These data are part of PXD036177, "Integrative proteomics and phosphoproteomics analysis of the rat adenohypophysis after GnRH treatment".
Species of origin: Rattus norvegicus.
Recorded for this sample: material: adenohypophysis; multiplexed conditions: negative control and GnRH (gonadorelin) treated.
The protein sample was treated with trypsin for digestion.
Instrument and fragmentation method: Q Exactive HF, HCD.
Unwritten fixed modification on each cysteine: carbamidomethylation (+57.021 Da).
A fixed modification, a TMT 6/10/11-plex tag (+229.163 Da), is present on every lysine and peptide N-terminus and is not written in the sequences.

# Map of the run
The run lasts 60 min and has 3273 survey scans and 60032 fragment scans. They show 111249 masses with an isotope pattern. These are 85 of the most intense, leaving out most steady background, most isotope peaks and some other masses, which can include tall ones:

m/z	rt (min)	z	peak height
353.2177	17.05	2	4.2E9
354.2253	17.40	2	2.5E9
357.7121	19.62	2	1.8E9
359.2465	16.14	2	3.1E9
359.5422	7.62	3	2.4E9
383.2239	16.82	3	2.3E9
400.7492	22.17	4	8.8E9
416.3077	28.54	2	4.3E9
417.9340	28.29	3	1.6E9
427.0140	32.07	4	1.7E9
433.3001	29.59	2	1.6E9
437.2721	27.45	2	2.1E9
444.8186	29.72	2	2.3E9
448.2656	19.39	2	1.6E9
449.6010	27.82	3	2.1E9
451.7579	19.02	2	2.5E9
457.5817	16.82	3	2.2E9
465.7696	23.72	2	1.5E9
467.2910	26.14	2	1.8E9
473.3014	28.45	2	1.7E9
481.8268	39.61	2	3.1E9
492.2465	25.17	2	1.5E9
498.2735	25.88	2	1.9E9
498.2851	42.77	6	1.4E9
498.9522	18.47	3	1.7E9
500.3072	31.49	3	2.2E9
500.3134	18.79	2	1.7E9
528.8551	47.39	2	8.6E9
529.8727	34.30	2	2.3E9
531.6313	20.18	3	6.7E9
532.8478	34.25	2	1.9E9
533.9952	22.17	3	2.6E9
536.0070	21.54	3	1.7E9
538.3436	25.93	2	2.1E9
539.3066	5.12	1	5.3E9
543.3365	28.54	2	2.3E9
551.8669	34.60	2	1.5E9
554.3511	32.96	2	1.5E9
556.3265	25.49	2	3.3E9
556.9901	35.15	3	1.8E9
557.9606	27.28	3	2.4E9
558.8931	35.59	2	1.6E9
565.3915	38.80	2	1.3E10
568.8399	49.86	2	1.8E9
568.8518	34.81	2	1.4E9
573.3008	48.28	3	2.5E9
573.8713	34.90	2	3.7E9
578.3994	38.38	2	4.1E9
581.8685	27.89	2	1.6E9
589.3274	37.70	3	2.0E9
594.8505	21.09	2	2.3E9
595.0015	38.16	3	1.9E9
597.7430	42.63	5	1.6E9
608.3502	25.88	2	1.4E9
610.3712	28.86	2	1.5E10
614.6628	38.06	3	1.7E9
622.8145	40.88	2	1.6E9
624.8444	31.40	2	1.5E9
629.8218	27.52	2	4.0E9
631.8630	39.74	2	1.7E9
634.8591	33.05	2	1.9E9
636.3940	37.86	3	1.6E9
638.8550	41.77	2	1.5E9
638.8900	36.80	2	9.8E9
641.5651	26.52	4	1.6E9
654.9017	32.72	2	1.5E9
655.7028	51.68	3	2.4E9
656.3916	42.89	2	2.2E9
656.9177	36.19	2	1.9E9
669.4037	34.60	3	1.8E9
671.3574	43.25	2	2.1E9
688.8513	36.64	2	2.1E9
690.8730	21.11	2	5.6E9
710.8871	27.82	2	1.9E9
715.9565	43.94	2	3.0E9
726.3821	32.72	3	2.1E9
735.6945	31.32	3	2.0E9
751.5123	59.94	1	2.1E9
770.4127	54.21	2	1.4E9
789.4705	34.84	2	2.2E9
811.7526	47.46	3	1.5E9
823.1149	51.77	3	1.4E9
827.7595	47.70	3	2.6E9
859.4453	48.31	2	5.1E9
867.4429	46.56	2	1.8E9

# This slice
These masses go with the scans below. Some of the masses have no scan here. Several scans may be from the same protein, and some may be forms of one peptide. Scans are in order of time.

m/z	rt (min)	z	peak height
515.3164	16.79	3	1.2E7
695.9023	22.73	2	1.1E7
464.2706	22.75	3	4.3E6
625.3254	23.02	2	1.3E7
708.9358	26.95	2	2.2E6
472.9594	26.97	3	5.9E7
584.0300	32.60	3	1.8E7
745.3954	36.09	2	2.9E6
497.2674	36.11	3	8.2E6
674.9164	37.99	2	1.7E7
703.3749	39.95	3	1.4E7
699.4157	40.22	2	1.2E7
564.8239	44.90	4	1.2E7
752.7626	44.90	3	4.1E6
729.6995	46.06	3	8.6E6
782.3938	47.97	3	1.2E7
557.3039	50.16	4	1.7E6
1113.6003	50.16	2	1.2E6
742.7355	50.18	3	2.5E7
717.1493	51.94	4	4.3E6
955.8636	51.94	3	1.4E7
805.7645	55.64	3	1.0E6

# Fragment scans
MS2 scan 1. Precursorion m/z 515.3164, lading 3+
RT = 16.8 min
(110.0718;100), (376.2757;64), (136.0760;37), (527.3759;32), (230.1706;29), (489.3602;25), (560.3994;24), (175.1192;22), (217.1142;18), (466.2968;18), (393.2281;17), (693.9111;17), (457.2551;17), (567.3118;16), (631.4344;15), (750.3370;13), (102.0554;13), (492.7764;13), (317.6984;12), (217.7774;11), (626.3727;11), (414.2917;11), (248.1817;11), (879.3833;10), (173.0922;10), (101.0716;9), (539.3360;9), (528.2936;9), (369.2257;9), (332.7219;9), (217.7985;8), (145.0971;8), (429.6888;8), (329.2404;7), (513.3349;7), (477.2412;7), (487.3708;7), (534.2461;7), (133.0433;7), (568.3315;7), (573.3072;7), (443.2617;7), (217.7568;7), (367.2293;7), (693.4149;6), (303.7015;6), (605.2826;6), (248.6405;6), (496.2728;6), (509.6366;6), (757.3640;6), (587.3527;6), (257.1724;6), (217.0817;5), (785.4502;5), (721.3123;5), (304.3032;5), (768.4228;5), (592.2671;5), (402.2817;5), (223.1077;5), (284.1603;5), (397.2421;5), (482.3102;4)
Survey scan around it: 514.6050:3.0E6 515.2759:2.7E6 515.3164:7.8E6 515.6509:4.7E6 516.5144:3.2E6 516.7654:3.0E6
Annotated peaks: y1 = 376.2757; y2 = 489.3602; y3 = 560.3994; y4 = 631.4344; b5 = 785.4502; b5^2+ = 393.2281; b6^2+ = 457.2551; b7^2+ = 492.7764; b8^2+ = 528.2936; b5-NH3 = 768.4228; precursor-NH3^3+ = 509.6366; imm. Q = 101.0716; imm. E = 102.0554; intact tag = 230.1706
Likeliest peptide: RAQAEQAALK - very high
Source protein: Plectin (Plec, P30427)

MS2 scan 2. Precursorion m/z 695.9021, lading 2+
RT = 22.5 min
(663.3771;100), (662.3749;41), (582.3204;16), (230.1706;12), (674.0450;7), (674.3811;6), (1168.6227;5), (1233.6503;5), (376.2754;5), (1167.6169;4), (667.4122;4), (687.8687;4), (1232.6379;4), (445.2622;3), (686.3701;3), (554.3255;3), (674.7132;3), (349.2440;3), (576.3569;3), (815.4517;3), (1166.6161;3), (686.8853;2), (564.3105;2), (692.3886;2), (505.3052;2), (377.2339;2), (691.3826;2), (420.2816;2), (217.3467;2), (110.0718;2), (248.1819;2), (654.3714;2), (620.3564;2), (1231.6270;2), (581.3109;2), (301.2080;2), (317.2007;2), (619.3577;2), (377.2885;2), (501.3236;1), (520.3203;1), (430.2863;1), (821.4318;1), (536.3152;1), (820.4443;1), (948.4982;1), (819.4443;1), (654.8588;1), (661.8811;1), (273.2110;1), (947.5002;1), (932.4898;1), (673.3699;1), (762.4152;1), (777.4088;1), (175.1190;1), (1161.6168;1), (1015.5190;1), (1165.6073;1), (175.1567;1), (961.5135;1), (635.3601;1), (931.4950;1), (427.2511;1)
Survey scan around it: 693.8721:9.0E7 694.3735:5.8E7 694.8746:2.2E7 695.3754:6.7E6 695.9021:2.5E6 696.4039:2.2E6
Annotated peaks: y1 = 376.2754; y3 = 576.3569; y4 = 691.3826; y5 = 762.4152; y7 = 961.5135; b1 = 317.2007; b2 = 430.2863; b3 = 501.3236; b6 = 815.4517; b8 = 1015.5190; y4-H2O = 673.3699; precursor-H2O^2+ = 686.8853; intact tag = 230.1706
Likeliest peptide: SLAQADAEK - high
Source protein: Plectin (Plec, P30427)

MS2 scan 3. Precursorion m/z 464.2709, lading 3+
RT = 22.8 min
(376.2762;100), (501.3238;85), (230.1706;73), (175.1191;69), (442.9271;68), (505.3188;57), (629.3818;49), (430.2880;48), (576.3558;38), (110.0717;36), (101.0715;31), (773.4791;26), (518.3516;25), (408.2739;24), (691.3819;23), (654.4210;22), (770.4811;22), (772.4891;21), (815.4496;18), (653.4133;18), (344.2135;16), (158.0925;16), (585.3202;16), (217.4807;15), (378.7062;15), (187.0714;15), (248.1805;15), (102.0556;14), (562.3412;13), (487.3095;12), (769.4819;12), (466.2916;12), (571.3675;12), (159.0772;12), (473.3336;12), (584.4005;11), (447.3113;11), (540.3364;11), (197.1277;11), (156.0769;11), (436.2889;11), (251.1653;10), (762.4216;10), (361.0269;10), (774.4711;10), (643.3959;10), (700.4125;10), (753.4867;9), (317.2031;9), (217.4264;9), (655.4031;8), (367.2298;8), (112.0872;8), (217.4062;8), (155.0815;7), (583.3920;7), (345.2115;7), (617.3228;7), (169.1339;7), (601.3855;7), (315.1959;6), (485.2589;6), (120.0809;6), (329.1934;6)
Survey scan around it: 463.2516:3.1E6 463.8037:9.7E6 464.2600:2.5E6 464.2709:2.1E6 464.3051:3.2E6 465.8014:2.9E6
The same neutral mass as scan 2, at another charge and at about the same time. Recurring here: scan 2's b1, b2, b3, b6, y1, y3, y4 and y5.
Annotated peaks: y1 = 376.2762; y2 = 505.3188; y3 = 576.3558; y4 = 691.3819; y5 = 762.4216; b1 = 317.2031; b2 = 430.2880; b3 = 501.3238; b4 = 629.3818; b5 = 700.4125; b6 = 815.4496; y2-H2O = 487.3095; a3 = 473.3336; a4 = 601.3855; imm. Q = 101.0715; imm. E = 102.0556; intact tag = 230.1706
Likeliest peptide: SLAQADAEK - very high
Source protein: Plectin (Plec, P30427)

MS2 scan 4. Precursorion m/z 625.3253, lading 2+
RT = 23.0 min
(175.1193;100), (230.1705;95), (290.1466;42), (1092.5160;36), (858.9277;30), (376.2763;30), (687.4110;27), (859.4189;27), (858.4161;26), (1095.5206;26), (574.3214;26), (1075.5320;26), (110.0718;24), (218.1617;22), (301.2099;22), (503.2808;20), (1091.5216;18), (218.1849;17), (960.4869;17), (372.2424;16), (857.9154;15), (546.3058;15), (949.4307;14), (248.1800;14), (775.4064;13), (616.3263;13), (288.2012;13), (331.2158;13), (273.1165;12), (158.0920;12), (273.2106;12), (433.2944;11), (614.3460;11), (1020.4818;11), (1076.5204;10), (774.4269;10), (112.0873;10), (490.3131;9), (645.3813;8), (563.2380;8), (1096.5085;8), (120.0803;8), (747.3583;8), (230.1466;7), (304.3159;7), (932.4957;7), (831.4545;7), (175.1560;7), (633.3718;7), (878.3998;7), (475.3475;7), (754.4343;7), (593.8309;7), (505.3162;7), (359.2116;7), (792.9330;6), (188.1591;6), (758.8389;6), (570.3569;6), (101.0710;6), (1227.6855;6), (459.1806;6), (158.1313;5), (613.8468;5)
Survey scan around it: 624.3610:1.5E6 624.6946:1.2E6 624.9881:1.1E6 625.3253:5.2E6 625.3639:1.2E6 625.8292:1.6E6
Annotated peaks: y1 = 175.1193; y2 = 290.1466; y5 = 563.2380; y7 = 747.3583; y8 = 878.3998; y9 = 949.4307; b1 = 301.2099; b2 = 372.2424; b3 = 503.2808; b4 = 574.3214; b5 = 687.4110; b6 = 774.4269; b7 = 831.4545; b8 = 960.4869; b9 = 1075.5320; y1-NH3 = 158.0920; y2-NH3 = 273.1165; y4-NH3 = 459.1806; a1 = 273.2106; a8 = 932.4957; precursor-H2O^2+ = 616.3263; imm. R-NH3 = 112.0873; intact tag = 230.1705
Likeliest peptide: AAMALSGEDR - very high
Source protein: UBL fusion protein SDE2 (Sde2, Q5BJN8)

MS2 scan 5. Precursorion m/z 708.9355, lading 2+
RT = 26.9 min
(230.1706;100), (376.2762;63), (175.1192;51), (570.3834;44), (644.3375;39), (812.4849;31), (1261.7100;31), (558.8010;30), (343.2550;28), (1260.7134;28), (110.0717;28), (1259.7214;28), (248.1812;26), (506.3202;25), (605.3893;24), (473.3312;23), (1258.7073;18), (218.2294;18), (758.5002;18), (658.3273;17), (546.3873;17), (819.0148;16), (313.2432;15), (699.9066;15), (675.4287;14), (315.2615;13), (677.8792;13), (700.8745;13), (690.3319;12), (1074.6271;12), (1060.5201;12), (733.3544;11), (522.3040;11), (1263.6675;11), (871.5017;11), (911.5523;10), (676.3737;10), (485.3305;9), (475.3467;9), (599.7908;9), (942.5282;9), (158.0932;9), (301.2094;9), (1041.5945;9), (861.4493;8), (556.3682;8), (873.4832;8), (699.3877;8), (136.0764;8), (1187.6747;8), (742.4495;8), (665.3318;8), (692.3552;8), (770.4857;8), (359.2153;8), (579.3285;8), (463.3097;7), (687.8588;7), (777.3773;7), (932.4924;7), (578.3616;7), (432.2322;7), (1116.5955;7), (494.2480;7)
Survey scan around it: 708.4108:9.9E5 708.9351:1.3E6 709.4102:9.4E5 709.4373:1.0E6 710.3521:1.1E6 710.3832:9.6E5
Annotated peaks: y1 = 376.2762; y2 = 475.3467; y3 = 546.3873; y4 = 675.4287; y5 = 812.4849; y6 = 911.5523; y7 = 1074.6271; b1 = 343.2550; b2 = 506.3202; b3 = 605.3893; b4 = 742.4495; b5 = 871.5017; b6 = 942.5282; b7 = 1041.5945; a1 = 315.2615; imm. H = 110.0717; imm. Y = 136.0764; intact tag = 230.1706
Likeliest peptide: LYVHEAVK - very high
Source protein: Plectin (Plec, P30427)

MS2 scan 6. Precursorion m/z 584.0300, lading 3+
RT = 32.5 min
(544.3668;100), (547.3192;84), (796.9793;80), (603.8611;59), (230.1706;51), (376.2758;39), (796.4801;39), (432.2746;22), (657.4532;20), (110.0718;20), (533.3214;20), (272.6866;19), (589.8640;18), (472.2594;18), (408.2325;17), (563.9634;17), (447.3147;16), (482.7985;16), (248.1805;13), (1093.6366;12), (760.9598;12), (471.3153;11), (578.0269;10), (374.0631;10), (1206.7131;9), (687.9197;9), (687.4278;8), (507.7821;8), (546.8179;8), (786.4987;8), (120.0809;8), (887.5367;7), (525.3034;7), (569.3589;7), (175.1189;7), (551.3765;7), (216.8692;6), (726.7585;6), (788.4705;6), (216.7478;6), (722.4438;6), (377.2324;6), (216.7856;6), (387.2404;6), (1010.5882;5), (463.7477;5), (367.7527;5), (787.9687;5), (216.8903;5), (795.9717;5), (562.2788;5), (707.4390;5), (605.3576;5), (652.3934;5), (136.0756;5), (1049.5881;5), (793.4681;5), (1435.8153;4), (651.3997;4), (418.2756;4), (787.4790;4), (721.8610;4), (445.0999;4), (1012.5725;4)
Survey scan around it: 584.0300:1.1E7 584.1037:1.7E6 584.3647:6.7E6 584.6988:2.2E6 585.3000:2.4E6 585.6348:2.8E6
Annotated peaks: y1 = 376.2758; y2 = 447.3147; y3 = 544.3668; y3^2+ = 272.6866; y4 = 657.4532; y5 = 786.4987; y6 = 887.5367; y8^2+ = 687.4278; b2^2+ = 367.7527; b3^2+ = 432.2746; b4^2+ = 482.7985; b5 = 1093.6366; b5^2+ = 547.3192; b6 = 1206.7131; b6^2+ = 603.8611; b7^2+ = 652.3934; precursor-H2O^3+ = 578.0269; imm. F = 120.0809; intact tag = 230.1706
Likeliest peptide: FKETELPAK - very high
Source protein: Plectin (Plec, P30427)

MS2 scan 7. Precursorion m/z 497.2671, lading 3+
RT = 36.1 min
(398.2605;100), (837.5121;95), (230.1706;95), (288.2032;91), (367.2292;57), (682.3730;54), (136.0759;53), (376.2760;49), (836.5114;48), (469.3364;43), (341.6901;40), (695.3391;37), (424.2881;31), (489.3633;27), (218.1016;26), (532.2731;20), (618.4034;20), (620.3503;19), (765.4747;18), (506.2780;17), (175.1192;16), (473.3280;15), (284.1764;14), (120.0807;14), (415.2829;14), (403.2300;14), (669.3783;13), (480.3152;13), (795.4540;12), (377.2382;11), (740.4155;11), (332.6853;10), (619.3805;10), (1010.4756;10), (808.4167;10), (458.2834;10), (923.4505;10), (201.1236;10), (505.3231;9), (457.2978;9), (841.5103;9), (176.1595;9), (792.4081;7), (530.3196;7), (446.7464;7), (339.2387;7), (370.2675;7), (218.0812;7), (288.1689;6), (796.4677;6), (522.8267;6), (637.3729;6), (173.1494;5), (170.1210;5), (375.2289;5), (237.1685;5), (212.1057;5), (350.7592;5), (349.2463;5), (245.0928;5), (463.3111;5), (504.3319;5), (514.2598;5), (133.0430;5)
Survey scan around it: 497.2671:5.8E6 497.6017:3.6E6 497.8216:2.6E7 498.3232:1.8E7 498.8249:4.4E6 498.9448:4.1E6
Annotated peaks: y1 = 175.1192; y2 = 288.2032; y3 = 403.2300; y4 = 532.2731; y5 = 695.3391; y6 = 808.4167; y7 = 923.4505; y8 = 1010.4756; b1 = 367.2292; b2 = 480.3152; b3^2+ = 284.1764; b4 = 682.3730; b4^2+ = 341.6901; b5 = 795.4540; y4-H2O = 514.2598; b4-H2O^2+ = 332.6853; imm. Y = 136.0759; intact tag = 230.1706
Likeliest peptide: HISDLYEDLR - very high
Source protein: Plectin (Plec, P30427)

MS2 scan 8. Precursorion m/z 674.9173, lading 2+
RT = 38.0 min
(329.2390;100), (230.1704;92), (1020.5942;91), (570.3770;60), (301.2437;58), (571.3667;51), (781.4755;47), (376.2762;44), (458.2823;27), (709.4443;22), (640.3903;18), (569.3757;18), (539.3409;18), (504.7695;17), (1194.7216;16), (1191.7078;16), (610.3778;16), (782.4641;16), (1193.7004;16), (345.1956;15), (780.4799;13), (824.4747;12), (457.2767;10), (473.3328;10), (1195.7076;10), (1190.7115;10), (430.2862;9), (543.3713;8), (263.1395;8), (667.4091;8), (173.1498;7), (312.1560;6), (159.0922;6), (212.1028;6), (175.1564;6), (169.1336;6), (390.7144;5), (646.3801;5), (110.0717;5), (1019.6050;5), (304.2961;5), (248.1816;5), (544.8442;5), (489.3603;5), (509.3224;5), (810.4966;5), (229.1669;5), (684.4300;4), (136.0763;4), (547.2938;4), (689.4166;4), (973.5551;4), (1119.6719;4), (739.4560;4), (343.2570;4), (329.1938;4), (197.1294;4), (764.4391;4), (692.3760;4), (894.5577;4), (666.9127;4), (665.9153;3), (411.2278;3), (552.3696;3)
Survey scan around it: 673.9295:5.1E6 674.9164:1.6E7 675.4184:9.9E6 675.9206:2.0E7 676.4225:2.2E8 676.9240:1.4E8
Annotated peaks: y1 = 376.2762; y2 = 539.3409; y3 = 610.3778; y4 = 709.4443; y5 = 824.4747; y7 = 1020.5942; b1 = 329.2390; b4 = 640.3903; b5 = 739.4560; b6 = 810.4966; b7 = 973.5551; a1 = 301.2437; precursor-H2O^2+ = 665.9153; PVD internal = 312.1560; PVDV internal = 411.2278; imm. Y = 136.0763; intact tag = 230.1704
Likeliest peptide: VPVDVAYK - very high
Source protein: a variant or close relative of Plectin (Plec, P30427)

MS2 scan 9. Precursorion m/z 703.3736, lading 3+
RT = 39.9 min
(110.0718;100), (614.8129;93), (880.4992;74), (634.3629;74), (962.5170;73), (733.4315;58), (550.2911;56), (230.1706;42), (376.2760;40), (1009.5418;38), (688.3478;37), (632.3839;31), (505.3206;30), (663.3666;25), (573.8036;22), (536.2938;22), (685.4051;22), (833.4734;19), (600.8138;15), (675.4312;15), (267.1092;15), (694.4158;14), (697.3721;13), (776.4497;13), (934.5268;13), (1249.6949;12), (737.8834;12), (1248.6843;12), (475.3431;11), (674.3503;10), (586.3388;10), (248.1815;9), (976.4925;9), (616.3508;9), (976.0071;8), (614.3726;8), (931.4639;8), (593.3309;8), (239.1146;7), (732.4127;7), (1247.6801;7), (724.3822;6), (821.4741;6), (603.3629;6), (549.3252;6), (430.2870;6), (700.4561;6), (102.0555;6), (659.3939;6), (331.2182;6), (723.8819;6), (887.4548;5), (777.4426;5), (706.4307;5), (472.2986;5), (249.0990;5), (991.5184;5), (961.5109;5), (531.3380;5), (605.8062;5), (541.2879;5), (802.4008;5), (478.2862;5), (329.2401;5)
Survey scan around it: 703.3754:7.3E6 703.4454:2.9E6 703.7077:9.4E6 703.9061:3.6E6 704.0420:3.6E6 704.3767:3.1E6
Annotated peaks: y1 = 376.2760; y2 = 505.3206; y3 = 634.3629; y4 = 733.4315; y5 = 880.4992; y6 = 1009.5418; y7^2+ = 573.8036; b1 = 331.2182; b2 = 478.2862; b3 = 549.3252; b4 = 663.3666; b5 = 776.4497; b6 = 833.4734; b7 = 962.5170; b8^2+ = 550.2911; b9^2+ = 614.8129; b10^2+ = 688.3478; b11^2+ = 737.8834; b12^2+ = 802.4008; y3-H2O = 616.3508; b8-H2O^2+ = 541.2879; b9-H2O^2+ = 605.8062; a7 = 934.5268; precursor-H2O^3+ = 697.3721; EH-CO internal = 239.1146; EH-H2O internal = 249.0990; EH internal = 267.1092; imm. E = 102.0555; imm. H = 110.0718; intact tag = 230.1706
Likeliest peptide: TFANLGEHEFVEEK - very high
Source protein: SUMO-activating enzyme subunit 1 (Sae1, Q6AXQ0)

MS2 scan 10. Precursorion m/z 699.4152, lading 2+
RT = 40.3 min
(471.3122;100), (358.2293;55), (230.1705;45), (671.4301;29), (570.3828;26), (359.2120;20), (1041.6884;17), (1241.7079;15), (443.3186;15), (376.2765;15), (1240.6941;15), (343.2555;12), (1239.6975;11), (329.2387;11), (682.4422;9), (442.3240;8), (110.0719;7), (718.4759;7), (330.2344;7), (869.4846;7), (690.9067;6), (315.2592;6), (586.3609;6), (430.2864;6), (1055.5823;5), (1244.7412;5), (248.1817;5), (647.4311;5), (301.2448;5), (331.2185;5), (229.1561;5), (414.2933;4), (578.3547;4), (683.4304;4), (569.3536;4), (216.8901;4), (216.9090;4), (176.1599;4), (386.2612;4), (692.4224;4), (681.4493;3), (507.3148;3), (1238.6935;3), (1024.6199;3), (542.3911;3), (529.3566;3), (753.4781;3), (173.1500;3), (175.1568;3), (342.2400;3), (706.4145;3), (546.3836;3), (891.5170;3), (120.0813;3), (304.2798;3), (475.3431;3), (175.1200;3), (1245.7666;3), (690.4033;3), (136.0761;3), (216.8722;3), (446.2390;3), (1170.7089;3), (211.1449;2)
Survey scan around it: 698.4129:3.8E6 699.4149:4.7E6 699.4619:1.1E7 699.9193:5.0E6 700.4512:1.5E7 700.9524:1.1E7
Annotated peaks: y1 = 376.2765; y2 = 507.3148; y3 = 578.3547; y4 = 706.4145; y5 = 869.4846; y7 = 1055.5823; b1 = 343.2555; b2 = 430.2864; b3 = 529.3566; b4 = 692.4224; b6 = 891.5170; a1 = 315.2592; precursor-NH3^2+ = 690.9067; imm. Y = 136.0761; intact tag = 230.1705
Likeliest peptide: LSVYQAMK - high
Source protein: Plectin (Plec, P30427)

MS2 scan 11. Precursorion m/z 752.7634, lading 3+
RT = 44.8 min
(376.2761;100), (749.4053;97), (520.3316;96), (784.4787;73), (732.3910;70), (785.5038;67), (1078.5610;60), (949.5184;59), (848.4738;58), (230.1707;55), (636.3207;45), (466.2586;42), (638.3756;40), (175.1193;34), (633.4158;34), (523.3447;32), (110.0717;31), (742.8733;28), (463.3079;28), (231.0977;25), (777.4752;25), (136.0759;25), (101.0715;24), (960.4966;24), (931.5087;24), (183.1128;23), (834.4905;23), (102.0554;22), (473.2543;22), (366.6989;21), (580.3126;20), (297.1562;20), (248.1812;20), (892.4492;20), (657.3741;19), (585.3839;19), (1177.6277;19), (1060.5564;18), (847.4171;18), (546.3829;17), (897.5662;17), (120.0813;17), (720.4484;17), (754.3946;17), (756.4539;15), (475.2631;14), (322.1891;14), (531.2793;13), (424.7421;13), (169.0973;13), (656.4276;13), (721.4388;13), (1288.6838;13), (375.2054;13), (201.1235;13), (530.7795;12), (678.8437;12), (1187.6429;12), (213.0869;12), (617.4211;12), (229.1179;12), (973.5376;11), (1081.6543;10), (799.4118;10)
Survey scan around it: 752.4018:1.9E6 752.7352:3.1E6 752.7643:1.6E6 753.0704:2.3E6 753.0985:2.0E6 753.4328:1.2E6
Annotated peaks: y1 = 175.1193; y6 = 732.3910; y6^2+ = 366.6989; y7 = 847.4171; y8 = 960.4966; y11 = 1187.6429; y12 = 1288.6838; b3 = 585.3839; b4 = 656.4276; b5 = 784.4787; b6 = 897.5662; y12-NH3^2+ = 636.3207; y17-NH3^2+ = 892.4492; imm. Q = 101.0715; imm. E = 102.0554; imm. H = 110.0717; intact tag = 230.1707
Likeliest peptide: LLEAQIATGGIIDPVHSHR - very high
Source protein: Plectin (Plec, P30427)

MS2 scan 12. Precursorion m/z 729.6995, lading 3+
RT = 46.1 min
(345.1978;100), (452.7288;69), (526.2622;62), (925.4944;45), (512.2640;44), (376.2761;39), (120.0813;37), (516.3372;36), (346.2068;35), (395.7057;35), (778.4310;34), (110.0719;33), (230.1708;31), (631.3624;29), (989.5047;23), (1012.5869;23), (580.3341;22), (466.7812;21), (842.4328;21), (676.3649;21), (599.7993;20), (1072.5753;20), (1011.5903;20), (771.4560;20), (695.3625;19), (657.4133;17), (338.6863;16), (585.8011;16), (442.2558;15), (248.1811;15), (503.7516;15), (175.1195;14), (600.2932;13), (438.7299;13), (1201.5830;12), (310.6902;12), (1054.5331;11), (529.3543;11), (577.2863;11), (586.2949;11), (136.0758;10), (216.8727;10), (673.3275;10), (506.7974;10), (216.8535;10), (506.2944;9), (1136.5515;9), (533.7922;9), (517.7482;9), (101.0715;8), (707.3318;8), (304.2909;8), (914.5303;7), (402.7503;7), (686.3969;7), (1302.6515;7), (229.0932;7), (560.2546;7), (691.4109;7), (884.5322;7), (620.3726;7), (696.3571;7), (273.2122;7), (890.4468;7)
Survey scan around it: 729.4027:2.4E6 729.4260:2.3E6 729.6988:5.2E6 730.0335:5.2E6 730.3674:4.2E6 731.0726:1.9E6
Annotated peaks: y1 = 376.2761; y3 = 580.3341; y4 = 695.3625; y5 = 842.4328; y6 = 989.5047; y7 = 1136.5515; b1 = 345.1978; b2 = 442.2558; b4 = 676.3649; b4^2+ = 338.6863; b5^2+ = 395.7057; b6^2+ = 452.7288; b7^2+ = 526.2622; b8^2+ = 599.7993; b9^2+ = 673.3275; y2-NH3 = 506.2944; y3-CH4SO = 516.3372; y4-CH4SO = 631.3624; y5-CH4SO = 778.4310; y6-CH4SO = 925.4944; y7-CH4SO = 1072.5753; b7-NH3^2+ = 517.7482; NN internal = 229.0932; PPHNNF internal = 707.3318; imm. H = 110.0719; imm. F = 120.0813; intact tag = 230.1708
Likeliest peptide: DPPHNNFFFFDGM(ox)K - very high
Source protein: SUMO-activating enzyme subunit 1 (Sae1, Q6AXQ0)

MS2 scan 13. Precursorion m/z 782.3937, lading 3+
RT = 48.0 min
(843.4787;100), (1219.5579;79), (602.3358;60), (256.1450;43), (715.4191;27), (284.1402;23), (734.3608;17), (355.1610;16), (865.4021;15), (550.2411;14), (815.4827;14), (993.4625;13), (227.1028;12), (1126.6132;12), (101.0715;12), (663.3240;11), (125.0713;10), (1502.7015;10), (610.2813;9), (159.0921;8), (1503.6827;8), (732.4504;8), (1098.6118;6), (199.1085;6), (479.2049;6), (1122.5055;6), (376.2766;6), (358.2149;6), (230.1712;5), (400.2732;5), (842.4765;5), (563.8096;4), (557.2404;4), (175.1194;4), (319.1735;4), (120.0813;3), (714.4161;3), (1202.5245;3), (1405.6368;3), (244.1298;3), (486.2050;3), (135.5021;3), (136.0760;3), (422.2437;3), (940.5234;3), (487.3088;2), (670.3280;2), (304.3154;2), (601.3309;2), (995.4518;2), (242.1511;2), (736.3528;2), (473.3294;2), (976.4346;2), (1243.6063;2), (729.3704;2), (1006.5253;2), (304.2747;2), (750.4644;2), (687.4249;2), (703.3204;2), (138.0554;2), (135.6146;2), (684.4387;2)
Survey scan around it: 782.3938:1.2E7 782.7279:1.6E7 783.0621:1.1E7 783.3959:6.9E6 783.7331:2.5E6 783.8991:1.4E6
Annotated peaks: y1 = 175.1194; y3 = 319.1735; y4 = 479.2049; y5 = 550.2411; y6 = 663.3240; y7 = 734.3608; y8 = 865.4021; y9 = 993.4625; y10 = 1122.5055; y11 = 1219.5579; y11^2+ = 610.2813; y12 = 1405.6368; y12^2+ = 703.3204; y13 = 1502.7015; b2 = 400.2732; b3 = 487.3088; b4 = 602.3358; b5 = 715.4191; b6 = 843.4787; b7 = 940.5234; b8 = 1126.6132; y9-NH3 = 976.4346; y11-NH3 = 1202.5245; a5 = 687.4249; a6 = 815.4827; a8 = 1098.6118; PE-CO internal = 199.1085; PE internal = 227.1028; LQ internal = 242.1511; PW-CO internal = 256.1450; PW internal = 284.1402; PEQ internal = 355.1610; PEQM internal = 486.2050; PEQMA internal = 557.2404; PEQMAI internal = 670.3280; imm. Q = 101.0715; imm. W = 159.0921; intact tag = 230.1712
Likeliest peptide: GLSDLQPWPEQMAIACGSR - very high
Source protein: Dolichyl-phosphate beta-glucosyltransferase (Alg5, A6JVD5)

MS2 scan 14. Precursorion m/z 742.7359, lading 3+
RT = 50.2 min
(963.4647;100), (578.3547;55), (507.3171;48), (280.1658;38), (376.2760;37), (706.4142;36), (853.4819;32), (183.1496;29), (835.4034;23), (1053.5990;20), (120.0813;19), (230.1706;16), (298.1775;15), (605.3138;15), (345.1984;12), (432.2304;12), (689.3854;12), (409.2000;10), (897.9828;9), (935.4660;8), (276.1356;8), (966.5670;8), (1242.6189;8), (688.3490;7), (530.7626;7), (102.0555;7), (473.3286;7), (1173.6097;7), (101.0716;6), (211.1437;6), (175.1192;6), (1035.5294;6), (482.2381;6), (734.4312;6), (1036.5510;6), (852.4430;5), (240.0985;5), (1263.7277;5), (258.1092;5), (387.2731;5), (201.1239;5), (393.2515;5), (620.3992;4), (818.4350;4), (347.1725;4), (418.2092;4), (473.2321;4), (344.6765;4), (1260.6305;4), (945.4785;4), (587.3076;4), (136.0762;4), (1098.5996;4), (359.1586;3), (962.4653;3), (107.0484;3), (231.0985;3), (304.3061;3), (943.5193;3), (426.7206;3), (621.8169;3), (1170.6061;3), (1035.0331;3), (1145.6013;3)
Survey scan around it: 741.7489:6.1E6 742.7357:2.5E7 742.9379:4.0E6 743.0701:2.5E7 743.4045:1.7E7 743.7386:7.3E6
Annotated peaks: y1 = 376.2760; y2 = 507.3171; y3 = 578.3547; y4 = 706.4142; y5 = 853.4819; y6 = 966.5670; y7 = 1053.5990; y9 = 1263.7277; b1 = 345.1984; b3 = 605.3138; b5 = 835.4034; b6 = 963.4647; b8 = 1173.6097; b9 = 1260.6305; y4-NH3 = 689.3854; b3-H2O = 587.3076; b4-H2O = 688.3490; b9-H2O = 1242.6189; a6 = 935.4660; a8 = 1145.6013; PI-CO internal = 183.1496; IS internal = 201.1239; PI internal = 211.1437; TE internal = 231.0985; EQ-H2O internal = 240.0985; EQ internal = 258.1092; FQ internal = 276.1356; PIS-H2O internal = 280.1658; PIS internal = 298.1775; FQA internal = 347.1725; TEQ internal = 359.1586; imm. Q = 101.0716; imm. E = 102.0555; imm. F = 120.0813; imm. Y = 136.0762; intact tag = 230.1706
Likeliest peptide: DPYTEQPISLFQAMK - very high
Source protein: Plectin (Plec, P30427)

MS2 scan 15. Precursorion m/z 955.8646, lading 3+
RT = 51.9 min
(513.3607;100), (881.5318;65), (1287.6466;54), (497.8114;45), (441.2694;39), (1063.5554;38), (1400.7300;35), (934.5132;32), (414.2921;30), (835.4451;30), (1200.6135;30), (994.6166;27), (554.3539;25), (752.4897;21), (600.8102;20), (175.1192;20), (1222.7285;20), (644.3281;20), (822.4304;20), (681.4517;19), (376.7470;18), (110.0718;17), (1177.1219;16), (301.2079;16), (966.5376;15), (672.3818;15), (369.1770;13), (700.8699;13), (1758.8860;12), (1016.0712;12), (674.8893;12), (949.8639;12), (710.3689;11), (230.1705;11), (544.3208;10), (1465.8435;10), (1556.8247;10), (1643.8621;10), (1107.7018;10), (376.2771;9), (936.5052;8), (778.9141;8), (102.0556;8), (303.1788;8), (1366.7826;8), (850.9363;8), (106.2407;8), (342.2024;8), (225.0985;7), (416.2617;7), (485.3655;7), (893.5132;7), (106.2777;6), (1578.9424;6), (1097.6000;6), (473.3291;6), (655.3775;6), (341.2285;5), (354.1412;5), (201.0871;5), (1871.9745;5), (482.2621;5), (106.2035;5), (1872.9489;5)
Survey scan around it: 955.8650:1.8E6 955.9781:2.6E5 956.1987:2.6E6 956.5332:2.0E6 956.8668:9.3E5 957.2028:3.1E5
Annotated peaks: y1 = 175.1192; y2 = 303.1788; y3 = 416.2617; y4 = 544.3208; y5 = 672.3818; y6 = 835.4451; y7 = 934.5132; y8 = 1063.5554; y9 = 1200.6135; y9^2+ = 600.8102; y10 = 1287.6466; y10^2+ = 644.3281; y11 = 1400.7300; y11^2+ = 700.8699; y13 = 1556.8247; y13^2+ = 778.9141; y14 = 1643.8621; y14^2+ = 822.4304; y15 = 1758.8860; y16 = 1871.9745; y21^2+ = 1177.1219; b1 = 301.2079; b2 = 414.2921; b3 = 513.3607; b5 = 681.4517; b6 = 752.4897; b7 = 881.5318; b8 = 994.6166; b9 = 1107.7018; b10 = 1222.7285; b12 = 1366.7826; b13 = 1465.8435; b14 = 1578.9424; b17^2+ = 966.5376; b18^2+ = 1016.0712; b19^2+ = 1097.6000; a3 = 485.3655; precursor-H2O^3+ = 949.8639; AE internal = 201.0871; SH internal = 225.0985; LLD internal = 342.2024; SHE internal = 354.1412; PAAE internal = 369.1770; PAAEL internal = 482.2621; imm. E = 102.0556; imm. H = 110.0718; intact tag = 230.1705
Likeliest peptide: ALVPAAELLDSGVISHEVYQQLQR - very high
Source protein: Plectin (Plec, P30427)

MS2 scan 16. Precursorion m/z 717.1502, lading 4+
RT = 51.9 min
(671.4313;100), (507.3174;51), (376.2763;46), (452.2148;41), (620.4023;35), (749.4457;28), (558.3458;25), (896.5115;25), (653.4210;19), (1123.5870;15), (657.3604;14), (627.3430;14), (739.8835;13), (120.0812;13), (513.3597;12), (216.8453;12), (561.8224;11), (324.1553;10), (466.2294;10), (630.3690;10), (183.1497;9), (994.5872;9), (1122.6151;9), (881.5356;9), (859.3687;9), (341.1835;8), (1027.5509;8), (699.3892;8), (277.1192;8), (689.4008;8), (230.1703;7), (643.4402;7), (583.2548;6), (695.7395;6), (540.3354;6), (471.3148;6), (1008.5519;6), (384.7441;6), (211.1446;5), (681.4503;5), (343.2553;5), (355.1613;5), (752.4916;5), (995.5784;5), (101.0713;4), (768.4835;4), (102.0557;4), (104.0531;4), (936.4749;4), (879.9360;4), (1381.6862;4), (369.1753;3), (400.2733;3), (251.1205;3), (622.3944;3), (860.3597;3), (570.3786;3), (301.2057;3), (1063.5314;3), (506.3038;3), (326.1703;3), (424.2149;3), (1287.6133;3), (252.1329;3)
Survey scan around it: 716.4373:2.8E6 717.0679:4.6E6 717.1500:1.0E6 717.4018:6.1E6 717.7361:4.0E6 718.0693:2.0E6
Same neutral mass as scan 15, in a different charge state and at about the same time. The peaks in common include that scan's b1, b3, b5, b6 and b7.
Annotated peaks: y15^2+ = 879.9360; y16^2+ = 936.4749; b1 = 301.2057; b3 = 513.3597; b5 = 681.4503; b6 = 752.4916; b7 = 881.5356; imm. Q = 101.0713; imm. E = 102.0557; intact tag = 230.1703
Likeliest peptide: ALVPAAELLDSGVISHEVYQQLQR - high
Source protein: Plectin (Plec, P30427)
Looks chimeric with: AVASLPPEQMFELMK (3+), giving y1 = 376.2763; b2 = 400.2733; b3 = 471.3148; y2 = 507.3174; b4 = 558.3458; y3 = 620.4023; b5 = 671.4313; y4 = 749.4457; b6 = 768.4835; y5 = 896.5115; y6 = 1027.5509

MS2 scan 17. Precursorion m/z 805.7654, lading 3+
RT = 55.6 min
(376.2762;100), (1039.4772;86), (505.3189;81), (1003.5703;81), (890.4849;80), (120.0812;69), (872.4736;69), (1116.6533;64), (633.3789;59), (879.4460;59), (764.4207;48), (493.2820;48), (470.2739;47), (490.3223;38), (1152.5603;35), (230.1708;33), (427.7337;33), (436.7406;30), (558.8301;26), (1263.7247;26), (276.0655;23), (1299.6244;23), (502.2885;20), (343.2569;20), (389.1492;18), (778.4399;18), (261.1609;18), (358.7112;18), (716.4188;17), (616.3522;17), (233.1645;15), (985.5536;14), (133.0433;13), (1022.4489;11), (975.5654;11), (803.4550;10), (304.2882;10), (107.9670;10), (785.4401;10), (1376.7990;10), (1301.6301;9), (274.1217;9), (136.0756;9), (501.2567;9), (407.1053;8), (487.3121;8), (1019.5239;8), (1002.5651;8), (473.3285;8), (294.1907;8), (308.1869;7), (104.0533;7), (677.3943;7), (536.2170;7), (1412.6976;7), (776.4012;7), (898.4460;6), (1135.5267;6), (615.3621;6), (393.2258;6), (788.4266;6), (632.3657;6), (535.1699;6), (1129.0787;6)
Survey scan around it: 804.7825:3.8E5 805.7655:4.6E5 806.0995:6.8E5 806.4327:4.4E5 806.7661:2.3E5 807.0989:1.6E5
Annotated peaks: y1 = 376.2762; y2 = 505.3189; y3 = 633.3789; y4 = 764.4207; y5 = 879.4460; y6 = 1039.4772; y7 = 1152.5603; y8 = 1299.6244; b1 = 343.2569; b2 = 490.3223; b4 = 716.4188; b5 = 803.4550; b6 = 890.4849; b7 = 1003.5703; b8 = 1116.6533; b9 = 1263.7247; b10 = 1376.7990; y2-H2O = 487.3121; y3-H2O = 615.3621; y3-NH3 = 616.3522; y3-H2O^2+ = 308.1869; y6-NH3 = 1022.4489; y7-NH3 = 1135.5267; b5-H2O = 785.4401; b6-H2O = 872.4736; b7-H2O = 985.5536; LF-CO internal = 233.1645; LF internal = 261.1609; LC internal = 274.1217; CD internal = 276.0655; LCD internal = 389.1492; CDM internal = 407.1053; FLCD internal = 536.2170; imm. M = 104.0533; imm. F = 120.0812; imm. C(cam) = 133.0433; intact tag = 230.1708
Likeliest peptide: IFPESSILFLCDMQEK - very high
Source protein: Isochorismatase domain-containing protein 2 (Isoc2, Q5U3Z3)

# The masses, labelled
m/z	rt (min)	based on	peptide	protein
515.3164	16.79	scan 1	RAQAEQAALK	Plec
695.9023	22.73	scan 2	SLAQADAEK	Plec
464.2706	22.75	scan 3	SLAQADAEK	Plec
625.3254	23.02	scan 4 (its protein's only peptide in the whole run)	AAMALSGEDR	Sde2 (rests on one peptide)
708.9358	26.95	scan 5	LYVHEAVK	Plec
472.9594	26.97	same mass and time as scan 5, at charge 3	LYVHEAVK	Plec
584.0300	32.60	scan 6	FKETELPAK	Plec
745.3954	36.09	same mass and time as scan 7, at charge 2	HISDLYEDLR	Plec
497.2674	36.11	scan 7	HISDLYEDLR	Plec
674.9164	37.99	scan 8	VPVDVAYK	a variant or close relative of Plec
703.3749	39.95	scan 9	TFANLGEHEFVEEK	Sae1
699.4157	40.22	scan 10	LSVYQAMK	Plec
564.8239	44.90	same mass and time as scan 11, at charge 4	LLEAQIATGGIIDPVHSHR	Plec
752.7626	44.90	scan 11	LLEAQIATGGIIDPVHSHR	Plec
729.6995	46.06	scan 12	DPPHNNFFFFDGM(ox)K	Sae1
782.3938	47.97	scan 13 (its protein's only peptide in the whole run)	GLSDLQPWPEQMAIACGSR	Alg5 (rests on one peptide)
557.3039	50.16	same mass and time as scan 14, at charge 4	DPYTEQPISLFQAMK	Plec
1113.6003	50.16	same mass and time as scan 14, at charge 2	DPYTEQPISLFQAMK	Plec
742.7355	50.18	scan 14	DPYTEQPISLFQAMK	Plec
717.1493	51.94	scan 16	ALVPAAELLDSGVISHEVYQQLQR	Plec
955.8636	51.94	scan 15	ALVPAAELLDSGVISHEVYQQLQR	Plec
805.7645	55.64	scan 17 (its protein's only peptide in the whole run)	IFPESSILFLCDMQEK	Isoc2 (rests on one peptide)

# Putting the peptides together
- Scans 1, 2, 3, 5, 6, 7, 8, 10, 11, 14, 15 and 16: 10 peptides of Plectin (Plec, P30427) or of its close relatives.
- Scans 9 and 12: 2 peptides of SUMO-activating enzyme subunit 1 (Sae1, Q6AXQ0). These scans cover residues 168-181 and 325-338 of its 349 residues.